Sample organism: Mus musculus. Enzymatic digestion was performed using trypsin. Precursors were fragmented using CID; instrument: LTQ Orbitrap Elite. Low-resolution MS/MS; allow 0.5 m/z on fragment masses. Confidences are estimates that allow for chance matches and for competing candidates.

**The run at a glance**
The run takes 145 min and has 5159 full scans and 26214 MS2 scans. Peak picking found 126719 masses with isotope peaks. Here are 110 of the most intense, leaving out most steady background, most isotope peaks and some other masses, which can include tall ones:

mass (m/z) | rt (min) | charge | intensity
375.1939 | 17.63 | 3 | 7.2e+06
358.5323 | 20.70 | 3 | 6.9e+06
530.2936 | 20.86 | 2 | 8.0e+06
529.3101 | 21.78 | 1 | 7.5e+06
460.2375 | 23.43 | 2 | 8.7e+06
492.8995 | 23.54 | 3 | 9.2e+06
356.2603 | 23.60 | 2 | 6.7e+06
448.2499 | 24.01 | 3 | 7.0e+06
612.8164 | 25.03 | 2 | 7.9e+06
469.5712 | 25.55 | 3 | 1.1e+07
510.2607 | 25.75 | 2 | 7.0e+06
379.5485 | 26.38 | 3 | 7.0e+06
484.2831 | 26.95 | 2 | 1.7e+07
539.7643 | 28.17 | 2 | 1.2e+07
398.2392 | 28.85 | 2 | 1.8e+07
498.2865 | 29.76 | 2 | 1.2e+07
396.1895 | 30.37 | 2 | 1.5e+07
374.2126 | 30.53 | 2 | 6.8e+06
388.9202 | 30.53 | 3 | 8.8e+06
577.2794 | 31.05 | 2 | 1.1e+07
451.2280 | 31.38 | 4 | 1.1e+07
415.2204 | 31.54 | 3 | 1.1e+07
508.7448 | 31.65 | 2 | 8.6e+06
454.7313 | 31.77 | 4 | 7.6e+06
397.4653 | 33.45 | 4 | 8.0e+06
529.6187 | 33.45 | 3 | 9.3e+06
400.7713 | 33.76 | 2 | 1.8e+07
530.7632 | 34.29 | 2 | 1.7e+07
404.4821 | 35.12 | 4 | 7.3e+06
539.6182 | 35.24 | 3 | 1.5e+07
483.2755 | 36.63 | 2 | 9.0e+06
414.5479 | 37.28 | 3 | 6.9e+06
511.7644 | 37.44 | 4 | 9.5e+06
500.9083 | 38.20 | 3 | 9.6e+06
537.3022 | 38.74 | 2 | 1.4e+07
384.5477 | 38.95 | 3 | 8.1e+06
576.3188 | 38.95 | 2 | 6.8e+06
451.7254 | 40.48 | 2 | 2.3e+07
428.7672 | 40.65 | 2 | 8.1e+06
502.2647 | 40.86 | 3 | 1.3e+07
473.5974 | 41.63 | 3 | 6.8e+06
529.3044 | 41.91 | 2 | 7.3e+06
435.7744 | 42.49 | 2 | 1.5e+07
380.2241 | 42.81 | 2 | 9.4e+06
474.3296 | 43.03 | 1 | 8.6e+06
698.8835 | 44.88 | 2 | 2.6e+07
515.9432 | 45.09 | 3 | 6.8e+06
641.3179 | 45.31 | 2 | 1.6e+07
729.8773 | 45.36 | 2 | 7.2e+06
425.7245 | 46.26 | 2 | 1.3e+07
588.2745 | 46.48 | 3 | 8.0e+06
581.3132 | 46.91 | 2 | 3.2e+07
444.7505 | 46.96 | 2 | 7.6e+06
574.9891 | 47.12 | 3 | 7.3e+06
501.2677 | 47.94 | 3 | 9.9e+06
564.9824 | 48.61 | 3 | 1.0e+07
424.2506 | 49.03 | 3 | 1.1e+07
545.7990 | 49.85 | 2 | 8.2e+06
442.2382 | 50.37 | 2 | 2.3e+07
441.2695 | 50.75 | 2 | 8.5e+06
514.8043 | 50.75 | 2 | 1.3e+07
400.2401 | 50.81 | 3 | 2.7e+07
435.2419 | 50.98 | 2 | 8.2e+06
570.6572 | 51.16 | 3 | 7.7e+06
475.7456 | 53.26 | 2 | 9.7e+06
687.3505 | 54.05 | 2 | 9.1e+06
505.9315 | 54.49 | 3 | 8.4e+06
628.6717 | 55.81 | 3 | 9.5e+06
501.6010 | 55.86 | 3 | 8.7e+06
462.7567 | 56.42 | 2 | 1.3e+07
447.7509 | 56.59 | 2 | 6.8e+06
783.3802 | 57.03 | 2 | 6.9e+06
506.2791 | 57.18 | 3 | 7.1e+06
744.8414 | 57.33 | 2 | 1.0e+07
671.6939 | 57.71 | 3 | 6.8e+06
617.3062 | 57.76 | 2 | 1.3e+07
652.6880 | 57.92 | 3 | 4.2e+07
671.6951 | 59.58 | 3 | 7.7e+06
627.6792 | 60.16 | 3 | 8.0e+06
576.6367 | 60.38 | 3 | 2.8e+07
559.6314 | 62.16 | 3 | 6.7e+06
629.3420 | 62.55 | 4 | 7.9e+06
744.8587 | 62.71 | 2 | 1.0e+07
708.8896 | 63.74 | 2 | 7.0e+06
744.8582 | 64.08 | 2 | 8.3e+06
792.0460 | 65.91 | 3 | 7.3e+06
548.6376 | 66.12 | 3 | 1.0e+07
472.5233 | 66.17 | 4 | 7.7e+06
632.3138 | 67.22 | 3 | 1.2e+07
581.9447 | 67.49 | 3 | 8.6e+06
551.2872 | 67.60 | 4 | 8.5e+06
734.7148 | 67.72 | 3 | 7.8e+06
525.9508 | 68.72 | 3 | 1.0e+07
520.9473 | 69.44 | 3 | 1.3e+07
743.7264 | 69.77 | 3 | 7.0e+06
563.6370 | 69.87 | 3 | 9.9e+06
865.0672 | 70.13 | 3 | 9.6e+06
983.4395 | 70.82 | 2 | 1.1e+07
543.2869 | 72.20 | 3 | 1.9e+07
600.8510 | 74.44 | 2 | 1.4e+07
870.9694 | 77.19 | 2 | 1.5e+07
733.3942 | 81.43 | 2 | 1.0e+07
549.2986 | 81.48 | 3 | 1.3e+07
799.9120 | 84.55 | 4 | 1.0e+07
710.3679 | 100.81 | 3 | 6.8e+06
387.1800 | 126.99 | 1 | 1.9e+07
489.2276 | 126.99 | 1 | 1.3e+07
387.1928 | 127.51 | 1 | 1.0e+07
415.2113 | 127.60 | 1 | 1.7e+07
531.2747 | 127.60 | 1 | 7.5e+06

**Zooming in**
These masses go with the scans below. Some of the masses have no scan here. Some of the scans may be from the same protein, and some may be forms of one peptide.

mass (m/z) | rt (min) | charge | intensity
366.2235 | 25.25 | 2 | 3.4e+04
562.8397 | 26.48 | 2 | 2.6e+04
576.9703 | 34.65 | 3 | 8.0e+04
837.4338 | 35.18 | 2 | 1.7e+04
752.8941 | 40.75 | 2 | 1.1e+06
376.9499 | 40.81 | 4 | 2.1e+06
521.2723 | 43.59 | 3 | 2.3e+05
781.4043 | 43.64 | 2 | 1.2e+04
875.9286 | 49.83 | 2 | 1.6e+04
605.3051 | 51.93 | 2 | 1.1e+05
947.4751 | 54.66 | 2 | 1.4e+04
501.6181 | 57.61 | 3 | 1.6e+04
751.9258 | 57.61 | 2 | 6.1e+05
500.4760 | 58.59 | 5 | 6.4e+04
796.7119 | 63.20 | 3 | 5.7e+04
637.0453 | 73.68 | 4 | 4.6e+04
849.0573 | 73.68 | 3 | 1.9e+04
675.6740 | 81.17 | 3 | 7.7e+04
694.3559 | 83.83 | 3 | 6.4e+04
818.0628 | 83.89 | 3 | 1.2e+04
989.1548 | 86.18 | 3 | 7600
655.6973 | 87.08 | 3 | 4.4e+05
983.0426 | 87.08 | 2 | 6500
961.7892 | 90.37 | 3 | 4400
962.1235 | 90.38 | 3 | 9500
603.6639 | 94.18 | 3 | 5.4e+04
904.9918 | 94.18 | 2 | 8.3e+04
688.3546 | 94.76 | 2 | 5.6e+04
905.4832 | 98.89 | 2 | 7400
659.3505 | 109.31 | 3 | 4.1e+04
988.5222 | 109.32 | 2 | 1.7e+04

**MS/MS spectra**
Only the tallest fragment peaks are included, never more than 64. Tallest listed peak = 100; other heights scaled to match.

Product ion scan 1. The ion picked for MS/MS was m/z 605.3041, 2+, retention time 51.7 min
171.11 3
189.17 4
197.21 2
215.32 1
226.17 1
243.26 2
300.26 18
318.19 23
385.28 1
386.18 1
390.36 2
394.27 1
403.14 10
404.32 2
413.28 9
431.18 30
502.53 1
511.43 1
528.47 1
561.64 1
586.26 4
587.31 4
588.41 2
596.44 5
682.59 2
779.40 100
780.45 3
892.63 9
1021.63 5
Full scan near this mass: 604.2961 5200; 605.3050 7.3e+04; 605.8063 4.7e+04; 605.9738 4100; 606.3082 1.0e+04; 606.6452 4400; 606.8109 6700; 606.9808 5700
Sequence: STEIPYDLGSK 0.99
Matched peaks: 779.40 y7; 390.36 y7(2+); 892.63 y8 +I; 1021.63 y9 +E; 189.17 b2 +ST; 318.19 b3 +E; 431.18 b4 +I; 171.11 b2-H2O; 300.26 b3-H2O; 413.28 b4-H2O; 403.14 a4; 596.44 prec-H2O(2+); 780.45 y7 13C

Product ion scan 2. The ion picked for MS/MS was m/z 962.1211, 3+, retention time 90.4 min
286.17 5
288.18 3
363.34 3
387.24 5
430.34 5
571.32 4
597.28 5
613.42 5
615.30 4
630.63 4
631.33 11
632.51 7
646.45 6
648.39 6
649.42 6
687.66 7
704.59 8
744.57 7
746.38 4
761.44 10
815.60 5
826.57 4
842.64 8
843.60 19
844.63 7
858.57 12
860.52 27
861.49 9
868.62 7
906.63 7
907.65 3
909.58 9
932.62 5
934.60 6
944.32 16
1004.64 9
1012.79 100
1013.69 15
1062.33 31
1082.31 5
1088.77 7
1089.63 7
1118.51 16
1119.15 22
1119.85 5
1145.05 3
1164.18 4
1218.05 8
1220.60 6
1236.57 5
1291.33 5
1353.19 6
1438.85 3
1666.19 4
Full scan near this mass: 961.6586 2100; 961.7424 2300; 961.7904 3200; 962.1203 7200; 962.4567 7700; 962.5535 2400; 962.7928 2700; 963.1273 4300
Sequence: SSEMN(deam)VLVPQDDDYREFPIPEQFK 0.35
Matched peaks: 648.39 y5; 761.44 y6 +I; 858.57 y7 +P; 842.64 y13(2+); 1012.79 y16(2+) +PQD; 1062.33 y17(2+) +V; 1118.51 y18(2+) +L; 1291.33 y21(2+) +MN(deam)V; 649.42 b6; 286.17 b3-H2O; 843.60 b8-H2O; 631.33 b6-H2O or y5-NH3; 844.63 b8-H2O 13C

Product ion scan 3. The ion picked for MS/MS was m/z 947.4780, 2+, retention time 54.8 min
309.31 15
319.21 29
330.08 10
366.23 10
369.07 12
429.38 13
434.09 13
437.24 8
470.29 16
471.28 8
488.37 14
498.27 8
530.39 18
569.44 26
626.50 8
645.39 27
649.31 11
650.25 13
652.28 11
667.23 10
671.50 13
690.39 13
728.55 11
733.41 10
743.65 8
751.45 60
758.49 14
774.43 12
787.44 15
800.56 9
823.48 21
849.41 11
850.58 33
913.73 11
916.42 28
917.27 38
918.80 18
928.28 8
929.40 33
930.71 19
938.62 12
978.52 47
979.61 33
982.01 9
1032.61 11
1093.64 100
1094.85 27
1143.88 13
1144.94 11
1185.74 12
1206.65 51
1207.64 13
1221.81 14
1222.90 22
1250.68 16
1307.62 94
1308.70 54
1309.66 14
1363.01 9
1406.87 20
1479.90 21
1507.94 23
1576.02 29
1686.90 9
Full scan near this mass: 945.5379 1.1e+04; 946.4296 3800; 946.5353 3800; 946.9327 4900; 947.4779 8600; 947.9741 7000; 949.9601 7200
Sequence: GTEVTVTIDKVTSEDSGR 0.99
Matched peaks: 319.21 y3 +SGR; 434.09 y4 +D; 650.25 y6 +SE; 751.45 y7 +T; 850.58 y8 +V; 978.52 y9 +K; 1093.64 y10 +D; 1206.65 y11 +I; 1307.62 y12 +T; 1406.87 y13 +V; 1507.94 y14 +T; 488.37 b5; 916.42 b9; 1143.88 b11 +KV; 1576.02 b15; 733.41 y7-H2O; 470.29 b5-H2O; 569.44 b6-H2O; 938.62 prec-H2O(2+); 979.61 y9 13C; 1144.94 b11 13C; 1207.64 y11 13C; 1308.70 y12 13C

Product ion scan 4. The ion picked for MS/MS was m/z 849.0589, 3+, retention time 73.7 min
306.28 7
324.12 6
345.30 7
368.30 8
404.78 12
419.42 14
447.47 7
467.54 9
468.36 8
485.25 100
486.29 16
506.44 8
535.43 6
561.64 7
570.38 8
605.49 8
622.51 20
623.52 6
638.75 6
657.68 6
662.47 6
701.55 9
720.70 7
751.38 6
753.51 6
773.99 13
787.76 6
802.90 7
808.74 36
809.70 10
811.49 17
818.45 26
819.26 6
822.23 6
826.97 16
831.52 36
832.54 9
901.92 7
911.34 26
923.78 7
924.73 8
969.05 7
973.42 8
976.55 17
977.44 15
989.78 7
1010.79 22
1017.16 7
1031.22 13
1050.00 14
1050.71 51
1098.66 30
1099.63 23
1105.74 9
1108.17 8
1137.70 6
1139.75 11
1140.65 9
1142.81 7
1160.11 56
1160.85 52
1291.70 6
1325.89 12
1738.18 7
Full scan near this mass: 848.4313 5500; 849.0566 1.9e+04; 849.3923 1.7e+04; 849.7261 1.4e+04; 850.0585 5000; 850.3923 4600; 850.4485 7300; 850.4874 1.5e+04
Sequence: ILGYFMDQHDSVESDWHPVNR 0.99
Matched peaks: 485.25 y4; 622.51 y5 +H; 808.74 y6 +W; 404.78 y6(2+); 923.78 y7 +D; 1010.79 y8 +S; 1139.75 y9 +E; 570.38 y9(2+); 1325.89 y11 +SV; 911.34 y15(2+); 976.55 y16(2+) +M; 1050.00 y17(2+) +F; 1160.11 y19(2+) +GY; 773.99 y19(3+); 447.47 b4; 1105.74 b9; 1738.18 b15; 1031.22 b17(2+) +WH; 467.54 y4-H2O; 605.49 y5-NH3; 419.42 a4; 486.29 y4 13C; 623.52 y5 13C; 809.70 y6 13C; 1140.65 y9 13C

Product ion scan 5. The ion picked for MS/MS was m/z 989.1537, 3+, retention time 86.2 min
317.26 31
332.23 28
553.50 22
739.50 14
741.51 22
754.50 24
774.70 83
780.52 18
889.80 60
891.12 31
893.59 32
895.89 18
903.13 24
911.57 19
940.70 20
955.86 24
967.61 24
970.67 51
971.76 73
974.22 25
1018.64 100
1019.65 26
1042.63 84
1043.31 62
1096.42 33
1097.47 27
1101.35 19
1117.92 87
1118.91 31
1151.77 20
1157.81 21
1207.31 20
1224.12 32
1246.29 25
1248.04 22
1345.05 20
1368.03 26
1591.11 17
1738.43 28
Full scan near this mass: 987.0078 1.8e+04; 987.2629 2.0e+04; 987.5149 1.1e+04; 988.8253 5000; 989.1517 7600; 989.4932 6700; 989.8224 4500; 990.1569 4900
Sequence: FFEEVN(deam)DPAKNDALEKVEDDTLQGLK 0.40; FFEEVNDPAKN(deam)DALEKVEDDTLQGLK 0.20; FFEEVNDPAKNDALEKVEDDTLQGLK at M+1 0.15
Matched peaks, assuming the first: 317.26 y3 +GLK; 774.70 y7; 889.80 y8 +D; 1018.64 y9 +E; 1117.92 y10 +V; 1042.63 y19(2+); 1157.81 y21(2+) +N(deam)D; 1207.31 y22(2+) +V; 553.50 b4; 1096.42 b19(2+); 903.13 b24(3+); 1345.05 b24-H2O(2+); 739.50 a6; 1019.65 y9 13C; 1118.91 y10 13C

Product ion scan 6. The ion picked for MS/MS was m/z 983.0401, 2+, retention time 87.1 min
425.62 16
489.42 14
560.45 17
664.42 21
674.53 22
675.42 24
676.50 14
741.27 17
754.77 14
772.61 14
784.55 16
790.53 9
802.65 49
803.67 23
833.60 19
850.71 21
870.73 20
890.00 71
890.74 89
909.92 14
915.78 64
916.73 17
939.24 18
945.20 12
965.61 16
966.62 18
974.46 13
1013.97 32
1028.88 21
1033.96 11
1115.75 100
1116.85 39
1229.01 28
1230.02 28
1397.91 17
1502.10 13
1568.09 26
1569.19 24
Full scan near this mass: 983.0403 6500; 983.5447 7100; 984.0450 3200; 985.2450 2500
Sequence: VSPNPELLSLLQNAEGKR 0.99
Matched peaks: 489.42 y4; 560.45 y5 +A; 674.53 y6 +N; 802.65 y7 +Q; 915.78 y8 +L; 1028.88 y9 +L; 1115.75 y10 +S; 1229.01 y11 +L; 1568.09 y14 +PEL; 890.00 y16(2+) +PN; 850.71 b8; 833.60 b8-NH3; 784.55 y7-H2O or y14(2+); 974.46 prec-H2O(2+); 803.67 y7 13C; 916.73 y8 13C; 1116.85 y10 13C; 1569.19 y14 13C

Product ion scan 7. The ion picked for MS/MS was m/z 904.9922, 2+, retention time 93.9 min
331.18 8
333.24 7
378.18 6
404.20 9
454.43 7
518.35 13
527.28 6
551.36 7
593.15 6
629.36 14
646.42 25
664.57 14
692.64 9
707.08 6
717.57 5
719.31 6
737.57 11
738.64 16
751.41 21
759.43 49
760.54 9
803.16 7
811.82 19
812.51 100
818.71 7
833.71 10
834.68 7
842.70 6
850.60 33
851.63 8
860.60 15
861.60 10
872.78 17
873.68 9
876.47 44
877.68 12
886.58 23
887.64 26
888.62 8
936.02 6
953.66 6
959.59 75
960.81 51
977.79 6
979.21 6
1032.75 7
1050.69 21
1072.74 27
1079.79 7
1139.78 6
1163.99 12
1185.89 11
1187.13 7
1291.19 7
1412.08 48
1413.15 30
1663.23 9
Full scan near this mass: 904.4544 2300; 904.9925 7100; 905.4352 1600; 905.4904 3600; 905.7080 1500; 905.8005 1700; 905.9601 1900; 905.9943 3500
Compared with scan 6, this peptide measures about 156.10 Da lighter. Recurring here: that scan's b8. Shifted by that mass: that scan's y4 to 333.24 (y3 here), y5 to 404.20 (y4 here), y6 to 518.35 (y5 here), y7 to 646.42 (y6 here), y8 to 759.43 (y7 here).
Sequence: VSPNPELLSLLQNAEGK 0.99
Matched peaks: 333.24 y3 +EGK; 404.20 y4 +A; 518.35 y5 +N; 646.42 y6 +Q; 759.43 y7 +L; 872.78 y8 +L; 959.59 y9 +S; 1072.74 y10 +L; 1185.89 y11 +L; 1412.08 y13 +PE; 737.57 b7; 850.60 b8 +L; 1050.69 b10 +SL; 1163.99 b11 +L; 1663.23 b16; 629.36 y6-NH3; 803.16 y15-H2O(2+); 719.31 b7-H2O; 833.71 b8-NH3; 1032.75 b10-H2O; 760.54 y7 13C; 834.68 b8-NH3 13C; 851.63 b8 13C; 873.68 y8 13C; 1413.15 y13 13C

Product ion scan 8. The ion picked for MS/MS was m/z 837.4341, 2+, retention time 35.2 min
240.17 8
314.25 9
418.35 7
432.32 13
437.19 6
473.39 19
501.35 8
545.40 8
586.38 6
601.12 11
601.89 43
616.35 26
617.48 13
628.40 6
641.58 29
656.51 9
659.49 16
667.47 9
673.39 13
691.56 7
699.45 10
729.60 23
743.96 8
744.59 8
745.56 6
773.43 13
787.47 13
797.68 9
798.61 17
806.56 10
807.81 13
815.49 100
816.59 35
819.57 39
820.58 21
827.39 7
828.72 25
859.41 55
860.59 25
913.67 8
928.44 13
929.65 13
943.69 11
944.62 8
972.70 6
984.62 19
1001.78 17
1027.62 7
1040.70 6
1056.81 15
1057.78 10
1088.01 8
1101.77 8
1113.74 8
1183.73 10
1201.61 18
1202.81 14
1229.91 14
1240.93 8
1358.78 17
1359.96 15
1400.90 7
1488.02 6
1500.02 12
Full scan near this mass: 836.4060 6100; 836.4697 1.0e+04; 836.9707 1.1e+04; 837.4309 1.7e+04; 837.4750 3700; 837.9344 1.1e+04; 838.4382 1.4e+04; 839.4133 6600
Sequence: SQQELDDALQIGSLR at M+1 0.75
Matched peaks: 432.32 y4; 545.40 y5 +I; 601.12 y11(2+); 729.60 y13(2+) +QE; 473.39 b4; 586.38 b5 +L; 1183.73 y11-NH3; 798.61 b7-H2O; 656.51 y6-NH3 or y12-H2O(2+); 673.39 y6 or a6

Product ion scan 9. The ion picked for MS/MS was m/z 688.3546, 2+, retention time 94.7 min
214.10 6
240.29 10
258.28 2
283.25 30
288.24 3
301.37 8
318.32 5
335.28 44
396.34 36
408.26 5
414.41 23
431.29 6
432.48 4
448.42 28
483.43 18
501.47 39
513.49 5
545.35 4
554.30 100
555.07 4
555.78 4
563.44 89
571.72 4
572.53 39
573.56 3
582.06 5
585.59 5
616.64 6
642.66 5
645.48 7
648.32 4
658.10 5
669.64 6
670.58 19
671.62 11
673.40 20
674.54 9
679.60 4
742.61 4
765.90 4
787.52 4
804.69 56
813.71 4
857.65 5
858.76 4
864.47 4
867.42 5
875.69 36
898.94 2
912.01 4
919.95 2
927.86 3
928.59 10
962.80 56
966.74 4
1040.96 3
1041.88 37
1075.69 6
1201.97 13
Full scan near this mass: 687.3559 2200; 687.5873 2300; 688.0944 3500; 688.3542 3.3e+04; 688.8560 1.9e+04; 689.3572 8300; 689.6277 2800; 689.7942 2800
Sequence: (carb)-GLSLSALQDLC(cam)R 0.90
Matched peaks: 335.28 y2 +C(cam)R; 448.42 y3 +L; 563.44 y4 +D; 804.69 y6 +LQ; 875.69 y7 +A; 962.80 y8 +S; 1075.69 y9 +L; 582.06 y10(2+) +S; 301.37 b3 +(carb)-GLS; 414.41 b4 +L; 501.47 b5 +S; 572.53 b6 +A; 813.71 b8 +LQ; 928.59 b9 +D; 1041.88 b10 +L; 1201.97 b11 +C(cam); 318.32 y2-NH3; 545.35 y4-H2O; 673.40 y5-H2O; 787.52 y6-NH3; 857.65 y7-H2O; 283.25 b3-H2O; 396.34 b4-H2O; 483.43 b5-H2O; 679.60 prec-H2O(2+); 573.56 b6 13C; 674.54 y5-H2O 13C

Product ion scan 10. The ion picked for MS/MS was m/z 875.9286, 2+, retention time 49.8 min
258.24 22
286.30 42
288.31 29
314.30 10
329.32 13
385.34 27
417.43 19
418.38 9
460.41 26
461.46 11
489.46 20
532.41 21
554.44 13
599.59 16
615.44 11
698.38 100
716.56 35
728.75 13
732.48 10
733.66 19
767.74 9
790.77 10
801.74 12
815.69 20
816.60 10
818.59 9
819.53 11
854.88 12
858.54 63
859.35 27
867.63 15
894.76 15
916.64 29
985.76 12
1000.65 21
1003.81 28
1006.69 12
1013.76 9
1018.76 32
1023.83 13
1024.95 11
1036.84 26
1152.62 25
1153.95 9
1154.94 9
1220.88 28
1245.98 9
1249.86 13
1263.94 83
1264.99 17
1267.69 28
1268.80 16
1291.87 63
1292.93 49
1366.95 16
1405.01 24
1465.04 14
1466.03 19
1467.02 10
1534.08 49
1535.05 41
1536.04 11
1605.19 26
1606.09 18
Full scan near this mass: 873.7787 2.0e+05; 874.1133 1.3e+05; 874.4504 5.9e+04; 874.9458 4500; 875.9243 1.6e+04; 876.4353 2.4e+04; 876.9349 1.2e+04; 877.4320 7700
Sequence: (cam)-VEVVDEERYDIEAK 0.55; VE(cam)VVDEERYDIEAK 0.15
Localization is not certain.
Matched peaks, assuming the first: 460.41 y4; 894.76 y7 +RYD; 1023.83 y8 +E; 1152.62 y9 +E; 1267.69 y10 +D; 1366.95 y11 +V; 1466.03 y12 +V; 733.66 y12(2+); 286.30 b2 +(cam)-VE; 385.34 b3 +V; 599.59 b5 +VD; 1013.76 b8 +EER; 1291.87 b10 +YD; 1405.01 b11 +I; 1534.08 b12 +E; 767.74 b12(2+); 329.32 y3-H2O; 1006.69 y8-NH3; 258.24 a2; 461.46 y4 13C; 1024.95 y8 13C; 1268.80 y10 13C; 1292.93 b10 13C; 1467.02 y12 13C; 1535.05 b12 13C

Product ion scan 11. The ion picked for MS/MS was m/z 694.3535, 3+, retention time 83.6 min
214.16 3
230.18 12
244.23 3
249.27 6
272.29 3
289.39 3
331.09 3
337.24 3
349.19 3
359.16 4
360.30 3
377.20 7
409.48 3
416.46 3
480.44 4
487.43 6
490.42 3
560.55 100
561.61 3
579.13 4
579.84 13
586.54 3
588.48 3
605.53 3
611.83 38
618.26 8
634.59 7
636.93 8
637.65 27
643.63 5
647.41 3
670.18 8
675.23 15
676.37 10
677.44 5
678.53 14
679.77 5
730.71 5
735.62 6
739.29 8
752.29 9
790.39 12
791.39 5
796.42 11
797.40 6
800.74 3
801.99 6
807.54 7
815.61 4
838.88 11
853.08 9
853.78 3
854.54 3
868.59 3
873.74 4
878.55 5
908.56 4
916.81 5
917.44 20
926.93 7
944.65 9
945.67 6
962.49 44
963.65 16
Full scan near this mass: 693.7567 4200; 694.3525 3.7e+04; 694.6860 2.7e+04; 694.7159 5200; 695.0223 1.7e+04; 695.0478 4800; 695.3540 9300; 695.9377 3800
Sequence: (cam)-DGFIDKNDLRDTFAALGR 0.65; D(cam)GFIDKNDLRDTFAALGR 0.05
Localization is not certain.
Matched peaks, assuming the first: 416.46 y4; 487.43 y5 +A; 735.62 y7 +TF; 560.55 y10(2+) +LRD; 675.23 y12(2+) +ND; 796.42 y14(2+) +DK; 853.08 y15(2+) +I; 230.18 b2 +(cam)-DG; 377.20 b3 +F; 490.42 b4 +I; 962.49 b8; 579.84 b15(3+); 349.19 a3; 963.65 b8 13C

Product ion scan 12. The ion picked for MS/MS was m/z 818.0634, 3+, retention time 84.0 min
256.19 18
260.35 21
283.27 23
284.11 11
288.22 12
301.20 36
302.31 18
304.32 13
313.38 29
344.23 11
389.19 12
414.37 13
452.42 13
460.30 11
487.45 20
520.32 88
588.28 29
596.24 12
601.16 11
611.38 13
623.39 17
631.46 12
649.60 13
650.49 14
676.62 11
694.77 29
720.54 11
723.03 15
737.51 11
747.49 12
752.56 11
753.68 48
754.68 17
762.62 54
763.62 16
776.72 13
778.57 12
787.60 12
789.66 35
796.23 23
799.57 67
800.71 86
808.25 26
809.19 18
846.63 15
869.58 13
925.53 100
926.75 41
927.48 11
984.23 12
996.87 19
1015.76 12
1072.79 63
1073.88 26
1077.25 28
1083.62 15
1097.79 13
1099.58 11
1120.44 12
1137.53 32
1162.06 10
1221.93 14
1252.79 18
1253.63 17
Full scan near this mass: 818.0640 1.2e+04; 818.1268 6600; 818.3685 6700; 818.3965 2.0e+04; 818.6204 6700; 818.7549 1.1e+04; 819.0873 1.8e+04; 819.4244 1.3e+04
Sequence: (cam)-DQWTKYEEDKFYLEPYLK 0.70
Matched peaks: 260.35 y2 +LK; 520.32 y4 +PY; 762.62 y6 +LE; 925.53 y7 +Y; 1072.79 y8 +F; 601.16 y9(2+) +K; 723.03 y11(2+) +ED; 787.60 y12(2+) +E; 301.20 b2 +(cam)-DQ; 487.45 b3 +W; 588.28 b4 +T; 1137.53 b8; 1015.76 b15(2+); 631.46 y5-H2O; 283.27 b2-H2O; 1120.44 b8-NH3; 649.60 y5 or y10-H2O(2+); 763.62 y6 13C; 1073.88 y8 13C

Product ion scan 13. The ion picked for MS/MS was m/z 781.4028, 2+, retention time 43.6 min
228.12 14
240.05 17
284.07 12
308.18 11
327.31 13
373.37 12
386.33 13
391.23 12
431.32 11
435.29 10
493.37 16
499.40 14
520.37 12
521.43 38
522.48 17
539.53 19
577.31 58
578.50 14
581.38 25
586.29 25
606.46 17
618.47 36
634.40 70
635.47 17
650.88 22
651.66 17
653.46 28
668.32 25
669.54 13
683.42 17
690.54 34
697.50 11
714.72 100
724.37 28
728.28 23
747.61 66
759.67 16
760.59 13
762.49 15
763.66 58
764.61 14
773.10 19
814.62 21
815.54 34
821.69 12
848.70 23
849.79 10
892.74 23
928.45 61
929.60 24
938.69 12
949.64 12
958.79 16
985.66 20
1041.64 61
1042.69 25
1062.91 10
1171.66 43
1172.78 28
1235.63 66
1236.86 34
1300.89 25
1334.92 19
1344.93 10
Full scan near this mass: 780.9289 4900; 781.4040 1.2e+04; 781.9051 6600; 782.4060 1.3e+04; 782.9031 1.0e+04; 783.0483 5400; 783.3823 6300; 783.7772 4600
Sequence: NLVH(cam)IITHGEEKD 0.90
Matched peaks: 391.23 y3 +EKD; 520.37 y4 +E; 577.31 y5 +G; 815.54 y7 +TH; 928.45 y8 +I; 1041.64 y9 +I; 1235.63 y10 +H(cam); 618.47 y10(2+); 1334.92 y11 +V; 228.12 b2 +NL; 327.31 b3 +V; 521.43 b4 +H(cam); 634.40 b5 +I; 747.61 b6 +I; 848.70 b7 +T; 985.66 b8 +H; 1171.66 b10 +GE; 1300.89 b11 +E; 373.37 y3-H2O; 606.46 a5; 493.37 a4 or b8(2+); 522.48 b4 13C; 578.50 y5 13C; 635.47 b5 13C; 849.79 b7 13C; 929.60 y8 13C; 1172.78 b10 13C

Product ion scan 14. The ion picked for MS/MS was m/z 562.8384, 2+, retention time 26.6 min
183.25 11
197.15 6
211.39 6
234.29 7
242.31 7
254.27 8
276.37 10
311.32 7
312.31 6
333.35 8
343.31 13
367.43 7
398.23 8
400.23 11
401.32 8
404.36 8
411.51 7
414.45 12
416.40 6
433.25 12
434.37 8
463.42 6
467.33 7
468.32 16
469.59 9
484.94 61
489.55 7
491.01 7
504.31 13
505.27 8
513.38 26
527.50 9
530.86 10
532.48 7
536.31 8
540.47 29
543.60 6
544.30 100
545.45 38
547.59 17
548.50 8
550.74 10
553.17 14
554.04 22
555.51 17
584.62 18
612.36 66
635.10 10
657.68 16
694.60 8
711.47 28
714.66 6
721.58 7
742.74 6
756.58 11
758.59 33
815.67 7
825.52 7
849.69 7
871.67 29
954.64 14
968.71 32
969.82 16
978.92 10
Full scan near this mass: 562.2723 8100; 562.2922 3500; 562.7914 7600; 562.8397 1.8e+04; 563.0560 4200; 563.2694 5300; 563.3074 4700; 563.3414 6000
Sequence: (cam)-VPLTGPVKEK 0.70
Matched peaks: 276.37 y2 +EK; 404.36 y3 +K; 758.59 y7; 871.67 y8 +L; 968.71 y9 +P; 484.94 y9(2+); 254.27 b2 +(cam)-VP; 367.43 b3 +L; 468.32 b4 +T; 721.58 b7 +GPV; 849.69 b8 +K; 554.04 prec-H2O(2+); 969.82 y9 13C

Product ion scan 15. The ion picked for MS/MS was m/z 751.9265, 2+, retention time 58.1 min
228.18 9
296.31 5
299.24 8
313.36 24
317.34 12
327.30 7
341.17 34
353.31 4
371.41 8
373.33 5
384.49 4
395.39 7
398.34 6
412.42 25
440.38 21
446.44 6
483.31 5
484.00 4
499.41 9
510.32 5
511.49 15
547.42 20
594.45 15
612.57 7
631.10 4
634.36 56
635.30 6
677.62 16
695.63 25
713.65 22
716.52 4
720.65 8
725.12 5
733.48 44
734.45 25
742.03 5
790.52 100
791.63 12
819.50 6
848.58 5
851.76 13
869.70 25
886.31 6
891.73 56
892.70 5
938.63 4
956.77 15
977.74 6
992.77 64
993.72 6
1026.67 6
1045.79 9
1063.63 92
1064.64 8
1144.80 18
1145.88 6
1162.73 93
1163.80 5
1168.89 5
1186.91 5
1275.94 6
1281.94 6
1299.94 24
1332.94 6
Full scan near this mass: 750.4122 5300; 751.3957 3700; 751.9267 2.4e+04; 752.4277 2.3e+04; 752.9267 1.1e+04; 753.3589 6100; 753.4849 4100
Sequence: AVGIVATTGVSTEIGK 0.99
Matched peaks: 317.34 y3 +IGK; 446.44 y4 +E; 547.42 y5 +T; 634.36 y6 +S; 733.48 y7 +V; 790.52 y8 +G; 891.73 y9 +T; 992.77 y10 +T; 1063.63 y11 +A; 1162.73 y12 +V; 1275.94 y13 +I; 1332.94 y14 +G; 228.18 b3 +AVG; 341.17 b4 +I; 440.38 b5 +V; 511.49 b6 +A; 612.57 b7 +T; 713.65 b8 +T; 869.70 b10 +GV; 956.77 b11 +S; 1186.91 b13 +TE; 1299.94 b14 +I; 299.24 y3-H2O; 1045.79 y11-H2O; 1144.80 y12-H2O; 594.45 b7-H2O; 695.63 b8-H2O; 851.76 b10-H2O; 938.63 b11-H2O; 1168.89 b13-H2O; 1281.94 b14-H2O; 313.36 a4; 412.42 a5; 483.31 a6; 635.30 y6 13C; 734.45 y7 13C; 791.63 y8 13C; 892.70 y9 13C; 993.72 y10 13C; 1064.64 y11 13C; 1145.88 y12-H2O 13C; 1163.80 y12 13C

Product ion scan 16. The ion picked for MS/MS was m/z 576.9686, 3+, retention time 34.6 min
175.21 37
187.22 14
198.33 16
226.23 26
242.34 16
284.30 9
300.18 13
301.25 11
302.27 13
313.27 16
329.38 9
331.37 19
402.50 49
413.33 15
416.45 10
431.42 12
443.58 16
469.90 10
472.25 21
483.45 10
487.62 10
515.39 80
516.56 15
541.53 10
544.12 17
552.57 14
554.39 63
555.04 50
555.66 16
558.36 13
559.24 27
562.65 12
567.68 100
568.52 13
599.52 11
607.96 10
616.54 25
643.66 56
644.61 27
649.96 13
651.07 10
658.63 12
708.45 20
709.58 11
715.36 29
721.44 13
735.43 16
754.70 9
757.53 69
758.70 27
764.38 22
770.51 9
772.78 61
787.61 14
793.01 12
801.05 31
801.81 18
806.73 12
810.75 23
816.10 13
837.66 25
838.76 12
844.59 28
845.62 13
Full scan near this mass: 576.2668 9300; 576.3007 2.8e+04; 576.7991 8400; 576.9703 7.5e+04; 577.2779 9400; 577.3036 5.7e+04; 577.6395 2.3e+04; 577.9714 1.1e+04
Sequence: (cam)-KDGEEIDKNQINIR 0.45; KDGEEIDK(cam)NQINIR 0.15; K(cam)DGEEIDKNQINIR 0.10
Localization is not certain.
Matched peaks, assuming the first: 175.21 y1 +R; 402.50 y3 +NI; 515.39 y4 +I; 643.66 y5 +Q; 757.53 y6 +N; 715.36 y12(2+); 772.78 y13(2+) +D; 616.54 b5; 844.59 b7 +ID; 544.12 b9(2+) +KN; 607.96 b10(2+) +Q; 284.30 b2-NH3; 443.58 y7(2+) or b11(3+); 516.56 y4 13C; 644.61 y5 13C; 758.70 y6 13C; 845.62 b7 13C

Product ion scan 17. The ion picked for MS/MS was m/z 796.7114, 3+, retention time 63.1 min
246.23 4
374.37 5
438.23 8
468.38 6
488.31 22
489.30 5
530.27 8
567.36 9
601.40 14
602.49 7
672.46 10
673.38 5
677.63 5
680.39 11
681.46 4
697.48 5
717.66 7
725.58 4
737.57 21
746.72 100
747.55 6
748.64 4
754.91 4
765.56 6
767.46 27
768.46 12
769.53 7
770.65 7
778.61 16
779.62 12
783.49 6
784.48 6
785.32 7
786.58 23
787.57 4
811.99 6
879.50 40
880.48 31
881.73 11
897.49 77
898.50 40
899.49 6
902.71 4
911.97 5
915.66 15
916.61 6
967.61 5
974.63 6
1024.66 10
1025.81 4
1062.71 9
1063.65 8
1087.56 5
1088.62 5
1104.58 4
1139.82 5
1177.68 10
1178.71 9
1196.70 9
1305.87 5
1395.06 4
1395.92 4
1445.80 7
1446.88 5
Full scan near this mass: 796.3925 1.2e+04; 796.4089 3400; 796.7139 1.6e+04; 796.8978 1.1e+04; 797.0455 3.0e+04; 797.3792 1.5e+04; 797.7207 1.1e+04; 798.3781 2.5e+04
Sequence: EAPHGQYNPPTGDGSLSIEGFSK 0.99
Matched peaks: 438.23 y4; 567.36 y5 +E; 680.39 y6 +I; 767.46 y7 +S; 967.61 y9 +SL; 1024.66 y10 +G; 1196.70 y12 +GD; 746.72 y15(2+) +PPT; 783.49 b7; 897.49 b8 +N; 754.91 b15(2+); 737.57 y15-H2O(2+); 879.50 b8-H2O; 681.46 y6 13C; 768.46 y7 13C; 898.50 b8 13C; 1025.81 y10 13C

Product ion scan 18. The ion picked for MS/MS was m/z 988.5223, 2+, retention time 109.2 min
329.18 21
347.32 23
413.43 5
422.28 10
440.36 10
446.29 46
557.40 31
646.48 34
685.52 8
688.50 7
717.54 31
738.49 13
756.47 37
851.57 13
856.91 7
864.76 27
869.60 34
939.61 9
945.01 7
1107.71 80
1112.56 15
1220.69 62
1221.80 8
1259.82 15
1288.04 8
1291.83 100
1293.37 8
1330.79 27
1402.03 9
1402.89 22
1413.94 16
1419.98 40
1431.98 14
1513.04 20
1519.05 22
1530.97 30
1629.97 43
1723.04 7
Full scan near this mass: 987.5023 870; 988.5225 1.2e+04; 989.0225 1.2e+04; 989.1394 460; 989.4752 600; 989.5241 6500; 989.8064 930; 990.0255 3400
Sequence: SGELAVQALDQFATVVEAK 0.99
Matched peaks: 347.32 y3 +EAK; 446.29 y4 +V; 646.48 y6 +TV; 717.54 y7 +A; 864.76 y8 +F; 1107.71 y10 +DQ; 1220.69 y11 +L; 1291.83 y12 +A; 1419.98 y13 +Q; 1519.05 y14 +V; 945.01 y18(2+); 557.40 b6; 685.52 b7 +Q; 756.47 b8 +A; 869.60 b9 +L; 1112.56 b11 +DQ; 1259.82 b12 +F; 1330.79 b13 +A; 1431.98 b14 +T; 1530.97 b15 +V; 1629.97 b16 +V; 1402.89 y13-NH3; 440.36 b5-H2O; 738.49 b8-H2O; 851.57 b9-H2O; 1413.94 b14-H2O; 1513.04 b15-H2O; 1221.80 y11 13C

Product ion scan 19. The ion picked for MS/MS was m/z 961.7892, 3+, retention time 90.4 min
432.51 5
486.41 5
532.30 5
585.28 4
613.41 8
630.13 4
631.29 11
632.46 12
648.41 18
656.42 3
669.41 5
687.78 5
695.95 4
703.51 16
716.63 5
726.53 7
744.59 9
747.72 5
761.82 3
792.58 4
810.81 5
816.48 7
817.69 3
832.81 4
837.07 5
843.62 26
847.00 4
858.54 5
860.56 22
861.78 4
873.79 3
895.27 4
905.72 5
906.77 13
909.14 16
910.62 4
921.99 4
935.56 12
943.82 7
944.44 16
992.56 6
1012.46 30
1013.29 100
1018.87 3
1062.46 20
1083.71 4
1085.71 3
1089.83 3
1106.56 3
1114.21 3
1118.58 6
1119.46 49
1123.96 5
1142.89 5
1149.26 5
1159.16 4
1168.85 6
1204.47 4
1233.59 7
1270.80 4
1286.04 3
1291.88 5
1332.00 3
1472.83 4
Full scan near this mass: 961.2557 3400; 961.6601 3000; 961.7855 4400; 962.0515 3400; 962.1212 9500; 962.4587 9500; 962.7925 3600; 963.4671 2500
Sequence: SSEMNVLVPQDDDYREFPIPEQFK 0.90
Matched peaks: 858.54 y7; 1012.46 y16(2+); 860.56 b8; 1085.71 b10 +PQ; 532.30 b5-NH3; 843.62 b8-NH3; 631.29 b6-NH3 or y5-NH3; 648.41 y5 or b6; 744.59 y6-NH3 or b7-NH3; 1062.46 y17(2+) or b18(2+)

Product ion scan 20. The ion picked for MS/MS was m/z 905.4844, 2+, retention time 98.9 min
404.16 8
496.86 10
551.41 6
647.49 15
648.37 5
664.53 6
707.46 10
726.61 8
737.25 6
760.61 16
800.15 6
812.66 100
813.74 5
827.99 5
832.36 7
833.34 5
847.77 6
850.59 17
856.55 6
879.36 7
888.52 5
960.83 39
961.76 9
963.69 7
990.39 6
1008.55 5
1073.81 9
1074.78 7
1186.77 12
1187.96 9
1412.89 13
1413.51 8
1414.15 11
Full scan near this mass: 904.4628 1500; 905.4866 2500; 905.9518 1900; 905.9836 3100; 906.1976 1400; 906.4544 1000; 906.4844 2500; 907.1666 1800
Relative to scan 7, this peptide measures about 0.98 Da heavier. The peaks in common include that scan's b7, b8 and y4.
Sequence: VSPNPELLSLLQN(deam)AEGK 0.75; VSPNPELLSLLQ(deam)NAEGK 0.20
Localization is not certain.
Matched peaks, assuming the first: 404.16 y4; 647.49 y6 +QN(deam); 760.61 y7 +L; 960.83 y9 +SL; 1073.81 y10 +L; 1186.77 y11 +L; 1412.89 y13 +PE; 812.66 y15(2+) +PN; 737.25 b7; 850.59 b8 +L; 856.55 y8-NH3; 648.37 y6 13C; 961.76 y9 13C; 1074.78 y10 13C; 1187.96 y11 13C

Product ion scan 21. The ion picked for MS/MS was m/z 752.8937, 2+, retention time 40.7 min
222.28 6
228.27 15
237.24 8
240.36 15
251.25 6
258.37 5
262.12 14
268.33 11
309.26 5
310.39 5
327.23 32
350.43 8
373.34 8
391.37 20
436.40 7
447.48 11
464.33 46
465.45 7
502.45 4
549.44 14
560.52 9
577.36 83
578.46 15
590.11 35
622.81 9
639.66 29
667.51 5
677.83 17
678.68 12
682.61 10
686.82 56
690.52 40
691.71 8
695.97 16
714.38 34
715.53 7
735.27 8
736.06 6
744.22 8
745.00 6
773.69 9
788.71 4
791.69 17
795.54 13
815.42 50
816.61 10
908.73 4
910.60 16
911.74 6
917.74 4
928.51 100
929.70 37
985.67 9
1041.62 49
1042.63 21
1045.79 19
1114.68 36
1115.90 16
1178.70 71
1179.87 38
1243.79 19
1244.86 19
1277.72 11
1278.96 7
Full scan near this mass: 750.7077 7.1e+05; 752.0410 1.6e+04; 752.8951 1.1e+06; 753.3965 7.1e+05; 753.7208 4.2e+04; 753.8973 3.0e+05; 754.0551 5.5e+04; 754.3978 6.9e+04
Against scan 13, this peptide measures about 57.02 Da lighter. Shared peaks include that scan's b2, b3, y3, y5, y7, y8 and y9. Shifted by that mass: scan 13's b4 to 464.33, b6 to 690.52, b7 to 791.69, b10 to 1114.68, b11 to 1243.79.
Sequence: NLVHIITHGEEKD 0.99
Matched peaks: 262.12 y2 +KD; 391.37 y3 +E; 577.36 y5 +GE; 714.38 y6 +H; 815.42 y7 +T; 928.51 y8 +I; 1041.62 y9 +I; 1178.70 y10 +H; 590.11 y10(2+); 1277.72 y11 +V; 639.66 y11(2+); 695.97 y12(2+) +L; 228.27 b2 +NL; 327.23 b3 +V; 464.33 b4 +H; 690.52 b6 +II; 791.69 b7 +T; 985.67 b9 +HG; 1114.68 b10 +E; 1243.79 b11 +E; 373.34 y3-H2O; 309.26 b3-H2O; 310.39 b3-NH3; 560.52 b5-NH3; 910.60 b8-H2O; 436.40 a4; 549.44 a5; 465.45 b4 13C; 578.46 y5 13C; 691.71 b6 13C; 715.53 y6 13C; 816.61 y7 13C; 911.74 b8-H2O 13C; 929.70 y8 13C; 1042.63 y9 13C; 1179.87 y10 13C; 1244.86 b11 13C

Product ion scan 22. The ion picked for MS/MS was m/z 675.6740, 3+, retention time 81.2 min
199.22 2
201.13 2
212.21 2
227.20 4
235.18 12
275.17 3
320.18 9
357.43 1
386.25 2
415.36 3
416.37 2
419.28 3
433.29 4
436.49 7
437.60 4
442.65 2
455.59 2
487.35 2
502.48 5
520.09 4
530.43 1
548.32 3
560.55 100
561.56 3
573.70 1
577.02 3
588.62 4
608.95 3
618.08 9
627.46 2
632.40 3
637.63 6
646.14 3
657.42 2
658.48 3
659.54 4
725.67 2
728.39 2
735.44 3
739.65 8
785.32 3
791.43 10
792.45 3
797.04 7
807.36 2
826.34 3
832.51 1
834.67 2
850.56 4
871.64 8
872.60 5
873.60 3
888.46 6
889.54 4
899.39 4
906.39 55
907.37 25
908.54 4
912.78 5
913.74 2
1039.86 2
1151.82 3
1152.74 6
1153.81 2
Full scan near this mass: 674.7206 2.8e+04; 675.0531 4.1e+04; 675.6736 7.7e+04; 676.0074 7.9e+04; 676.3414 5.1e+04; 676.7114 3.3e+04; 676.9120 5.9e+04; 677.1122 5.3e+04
Sequence: DGFIDKN(deam)DLRDTFAALGR 0.98
Matched peaks: 487.35 y5; 735.44 y7 +TF; 850.56 y8 +D; 560.55 y10(2+) +LR; 618.08 y11(2+) +D; 739.65 y13(2+) +KN(deam); 320.18 b3 +DGF; 433.29 b4 +I; 548.32 b5 +D; 791.43 b7 +KN(deam); 906.39 b8 +D; 235.18 y5-H2O(2+); 792.45 b7 13C; 907.37 b8 13C

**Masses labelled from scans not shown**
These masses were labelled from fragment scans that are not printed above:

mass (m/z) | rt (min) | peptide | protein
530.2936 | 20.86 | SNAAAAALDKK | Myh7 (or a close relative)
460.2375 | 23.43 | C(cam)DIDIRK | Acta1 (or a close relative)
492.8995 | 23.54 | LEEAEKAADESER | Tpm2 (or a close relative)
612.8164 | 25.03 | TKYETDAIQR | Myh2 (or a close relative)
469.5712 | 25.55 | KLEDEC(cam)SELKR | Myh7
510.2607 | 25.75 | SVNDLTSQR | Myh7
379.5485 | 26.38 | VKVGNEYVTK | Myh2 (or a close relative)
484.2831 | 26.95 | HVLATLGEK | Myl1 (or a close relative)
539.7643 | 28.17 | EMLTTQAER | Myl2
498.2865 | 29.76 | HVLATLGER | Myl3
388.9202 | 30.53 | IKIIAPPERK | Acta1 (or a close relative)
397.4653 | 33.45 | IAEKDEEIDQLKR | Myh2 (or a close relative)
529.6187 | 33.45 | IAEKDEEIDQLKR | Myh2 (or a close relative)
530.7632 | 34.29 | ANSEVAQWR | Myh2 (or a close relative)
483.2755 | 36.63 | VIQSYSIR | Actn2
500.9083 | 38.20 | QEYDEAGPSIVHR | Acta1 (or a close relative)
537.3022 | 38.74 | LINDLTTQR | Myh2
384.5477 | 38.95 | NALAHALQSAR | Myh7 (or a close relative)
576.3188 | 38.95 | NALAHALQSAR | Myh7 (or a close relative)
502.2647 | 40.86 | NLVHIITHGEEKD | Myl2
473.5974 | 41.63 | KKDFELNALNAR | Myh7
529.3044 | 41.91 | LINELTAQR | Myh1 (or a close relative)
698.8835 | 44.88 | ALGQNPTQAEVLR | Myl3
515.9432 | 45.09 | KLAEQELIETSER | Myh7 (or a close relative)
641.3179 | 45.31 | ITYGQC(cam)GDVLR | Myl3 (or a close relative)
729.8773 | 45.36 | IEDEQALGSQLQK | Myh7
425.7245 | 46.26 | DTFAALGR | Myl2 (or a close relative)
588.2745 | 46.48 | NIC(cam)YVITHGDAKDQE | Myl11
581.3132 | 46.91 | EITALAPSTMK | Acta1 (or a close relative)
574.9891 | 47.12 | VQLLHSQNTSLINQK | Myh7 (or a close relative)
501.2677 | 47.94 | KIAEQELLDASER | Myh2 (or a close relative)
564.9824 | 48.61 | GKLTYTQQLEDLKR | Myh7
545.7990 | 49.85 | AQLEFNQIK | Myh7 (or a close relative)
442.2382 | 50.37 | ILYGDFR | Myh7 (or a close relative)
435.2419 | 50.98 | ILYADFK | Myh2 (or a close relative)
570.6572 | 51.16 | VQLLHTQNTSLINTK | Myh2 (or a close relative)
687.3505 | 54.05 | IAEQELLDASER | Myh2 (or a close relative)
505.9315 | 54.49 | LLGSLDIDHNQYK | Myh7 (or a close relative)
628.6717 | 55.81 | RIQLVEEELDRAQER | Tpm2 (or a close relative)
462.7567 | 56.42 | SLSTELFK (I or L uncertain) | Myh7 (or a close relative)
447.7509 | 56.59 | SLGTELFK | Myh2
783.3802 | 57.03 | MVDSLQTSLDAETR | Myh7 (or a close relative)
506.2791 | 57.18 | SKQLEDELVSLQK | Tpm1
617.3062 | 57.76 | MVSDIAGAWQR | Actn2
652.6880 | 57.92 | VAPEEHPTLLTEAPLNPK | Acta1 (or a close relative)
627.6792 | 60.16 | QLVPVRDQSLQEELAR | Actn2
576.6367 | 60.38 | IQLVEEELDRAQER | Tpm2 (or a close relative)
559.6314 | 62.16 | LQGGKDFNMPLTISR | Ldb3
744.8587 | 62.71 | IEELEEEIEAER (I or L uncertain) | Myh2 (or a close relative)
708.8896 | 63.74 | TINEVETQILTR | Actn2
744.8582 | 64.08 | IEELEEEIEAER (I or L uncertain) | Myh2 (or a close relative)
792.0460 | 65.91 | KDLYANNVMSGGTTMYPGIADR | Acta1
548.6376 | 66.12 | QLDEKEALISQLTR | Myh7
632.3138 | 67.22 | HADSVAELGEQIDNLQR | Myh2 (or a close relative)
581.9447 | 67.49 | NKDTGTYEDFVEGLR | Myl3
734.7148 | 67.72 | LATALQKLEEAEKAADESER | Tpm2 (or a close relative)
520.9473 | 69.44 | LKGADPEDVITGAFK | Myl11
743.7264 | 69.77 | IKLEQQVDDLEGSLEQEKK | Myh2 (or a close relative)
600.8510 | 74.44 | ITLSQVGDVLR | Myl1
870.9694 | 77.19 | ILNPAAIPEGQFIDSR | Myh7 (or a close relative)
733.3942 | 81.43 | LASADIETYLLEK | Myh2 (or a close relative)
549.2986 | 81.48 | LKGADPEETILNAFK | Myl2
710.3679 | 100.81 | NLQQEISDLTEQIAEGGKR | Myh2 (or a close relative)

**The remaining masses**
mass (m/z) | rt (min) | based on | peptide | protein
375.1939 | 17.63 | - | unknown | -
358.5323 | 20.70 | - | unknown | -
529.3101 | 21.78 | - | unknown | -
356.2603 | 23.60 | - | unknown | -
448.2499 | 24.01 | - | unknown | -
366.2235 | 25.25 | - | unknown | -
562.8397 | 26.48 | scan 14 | (cam)-VPLTGPVKEK (uncertain) | Atp2a1, if the peptide is right
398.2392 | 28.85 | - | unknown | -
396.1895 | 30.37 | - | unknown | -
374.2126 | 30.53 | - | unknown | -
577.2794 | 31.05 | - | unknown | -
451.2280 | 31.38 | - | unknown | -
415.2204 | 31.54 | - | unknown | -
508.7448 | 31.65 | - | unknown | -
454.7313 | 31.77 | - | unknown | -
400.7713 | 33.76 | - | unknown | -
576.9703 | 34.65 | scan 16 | (cam)-KDGEEIDKNQINIR (only a guess) | Mybpc1, if the peptide is right
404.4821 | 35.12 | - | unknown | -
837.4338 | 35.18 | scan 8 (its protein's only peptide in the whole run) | SQQELDDALQIGSLR at M+1 (uncertain) | Tacc2, if the peptide is right (rests on one peptide)
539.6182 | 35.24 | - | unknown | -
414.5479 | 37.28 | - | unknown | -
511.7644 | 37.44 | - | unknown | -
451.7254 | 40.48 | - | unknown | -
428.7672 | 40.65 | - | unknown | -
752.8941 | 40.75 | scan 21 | NLVHIITHGEEKD | Myl2
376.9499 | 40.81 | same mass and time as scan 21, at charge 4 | NLVHIITHGEEKD | Myl2
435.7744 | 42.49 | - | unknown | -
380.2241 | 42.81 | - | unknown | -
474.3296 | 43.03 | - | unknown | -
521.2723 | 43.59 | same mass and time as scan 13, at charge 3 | NLVH(cam)IITHGEEKD | Myl2
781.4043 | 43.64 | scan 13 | NLVH(cam)IITHGEEKD | Myl2
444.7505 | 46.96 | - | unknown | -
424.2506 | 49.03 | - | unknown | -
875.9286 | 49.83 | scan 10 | (cam)-VEVVDEERYDIEAK (uncertain) | Tnni1, if the peptide is right
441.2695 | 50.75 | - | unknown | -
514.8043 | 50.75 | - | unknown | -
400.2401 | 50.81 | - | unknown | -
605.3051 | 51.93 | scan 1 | STEIPYDLGSK | Myom3
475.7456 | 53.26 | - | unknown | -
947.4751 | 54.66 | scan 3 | GTEVTVTIDKVTSEDSGR | Myom3
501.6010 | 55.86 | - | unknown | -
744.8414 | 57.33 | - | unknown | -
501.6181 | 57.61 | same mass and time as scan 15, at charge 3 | AVGIVATTGVSTEIGK | Atp2a1
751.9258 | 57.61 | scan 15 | AVGIVATTGVSTEIGK | Atp2a1
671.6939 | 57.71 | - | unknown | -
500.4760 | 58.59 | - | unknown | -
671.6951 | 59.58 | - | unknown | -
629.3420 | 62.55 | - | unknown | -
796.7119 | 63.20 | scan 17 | EAPHGQYNPPTGDGSLSIEGFSK | Myom3
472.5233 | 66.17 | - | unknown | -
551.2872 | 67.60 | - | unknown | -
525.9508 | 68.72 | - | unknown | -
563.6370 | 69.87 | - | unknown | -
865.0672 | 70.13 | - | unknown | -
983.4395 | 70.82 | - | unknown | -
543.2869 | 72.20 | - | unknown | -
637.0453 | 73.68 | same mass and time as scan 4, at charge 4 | ILGYFMDQHDSVESDWHPVNR | Myom3
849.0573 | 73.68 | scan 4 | ILGYFMDQHDSVESDWHPVNR | Myom3
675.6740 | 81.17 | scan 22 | DGFIDKN(deam)DLRDTFAALGR | Myl2
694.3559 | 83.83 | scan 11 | (cam)-DGFIDKNDLRDTFAALGR (uncertain) | Myl2, if the peptide is right
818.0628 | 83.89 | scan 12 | (cam)-DQWTKYEEDKFYLEPYLK (uncertain) | Uqcrb, if the peptide is right
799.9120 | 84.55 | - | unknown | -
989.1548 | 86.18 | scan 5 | FFEEVN(deam)DPAKNDALEKVEDDTLQGLK (only a guess) | Acadvl, if the peptide is right
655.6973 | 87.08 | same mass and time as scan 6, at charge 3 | VSPNPELLSLLQNAEGKR | Synpo2
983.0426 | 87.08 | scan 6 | VSPNPELLSLLQNAEGKR | Synpo2
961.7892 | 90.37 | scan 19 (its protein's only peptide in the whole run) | SSEMNVLVPQDDDYREFPIPEQFK | Cap2 (rests on one peptide)
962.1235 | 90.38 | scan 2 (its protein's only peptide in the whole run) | SSEMN(deam)VLVPQDDDYREFPIPEQFK (only a guess) | Cap2, if the peptide is right (rests on one peptide)
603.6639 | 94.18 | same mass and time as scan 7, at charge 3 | VSPNPELLSLLQNAEGK | Synpo2
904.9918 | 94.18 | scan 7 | VSPNPELLSLLQNAEGK | Synpo2
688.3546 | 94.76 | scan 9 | (carb)-GLSLSALQDLC(cam)R | Tnni1
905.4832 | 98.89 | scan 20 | VSPNPELLSLLQN(deam)AEGK (site uncertain) | Synpo2
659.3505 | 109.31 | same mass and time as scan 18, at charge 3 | SGELAVQALDQFATVVEAK | Acadvl
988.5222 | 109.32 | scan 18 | SGELAVQALDQFATVVEAK | Acadvl
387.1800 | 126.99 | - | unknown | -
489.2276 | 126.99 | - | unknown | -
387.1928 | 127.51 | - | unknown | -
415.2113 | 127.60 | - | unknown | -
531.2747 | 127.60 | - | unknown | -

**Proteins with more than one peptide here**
- Scans 1, 3, 4 and 17: 4 peptides of Myomesin-3 (Myom3, A2ABU4). These scans cover residues 477-487, 733-753, 1161-1183 and 1389-1406 of its 1439 residues.
- Scans 6, 7 and 20: 2 peptides of Synaptopodin-2 (Synpo2, Q91YE8). These scans cover residues 696-713 of its 1087 residues.
- Scans 13, 21 and 22: 2 peptides of Myosin regulatory light chain 2, ventricular/cardiac muscle isoform (Myl2, P51667). These scans cover residues 41-58 and 154-166 of its 166 residues. Scan 11 may belong here too.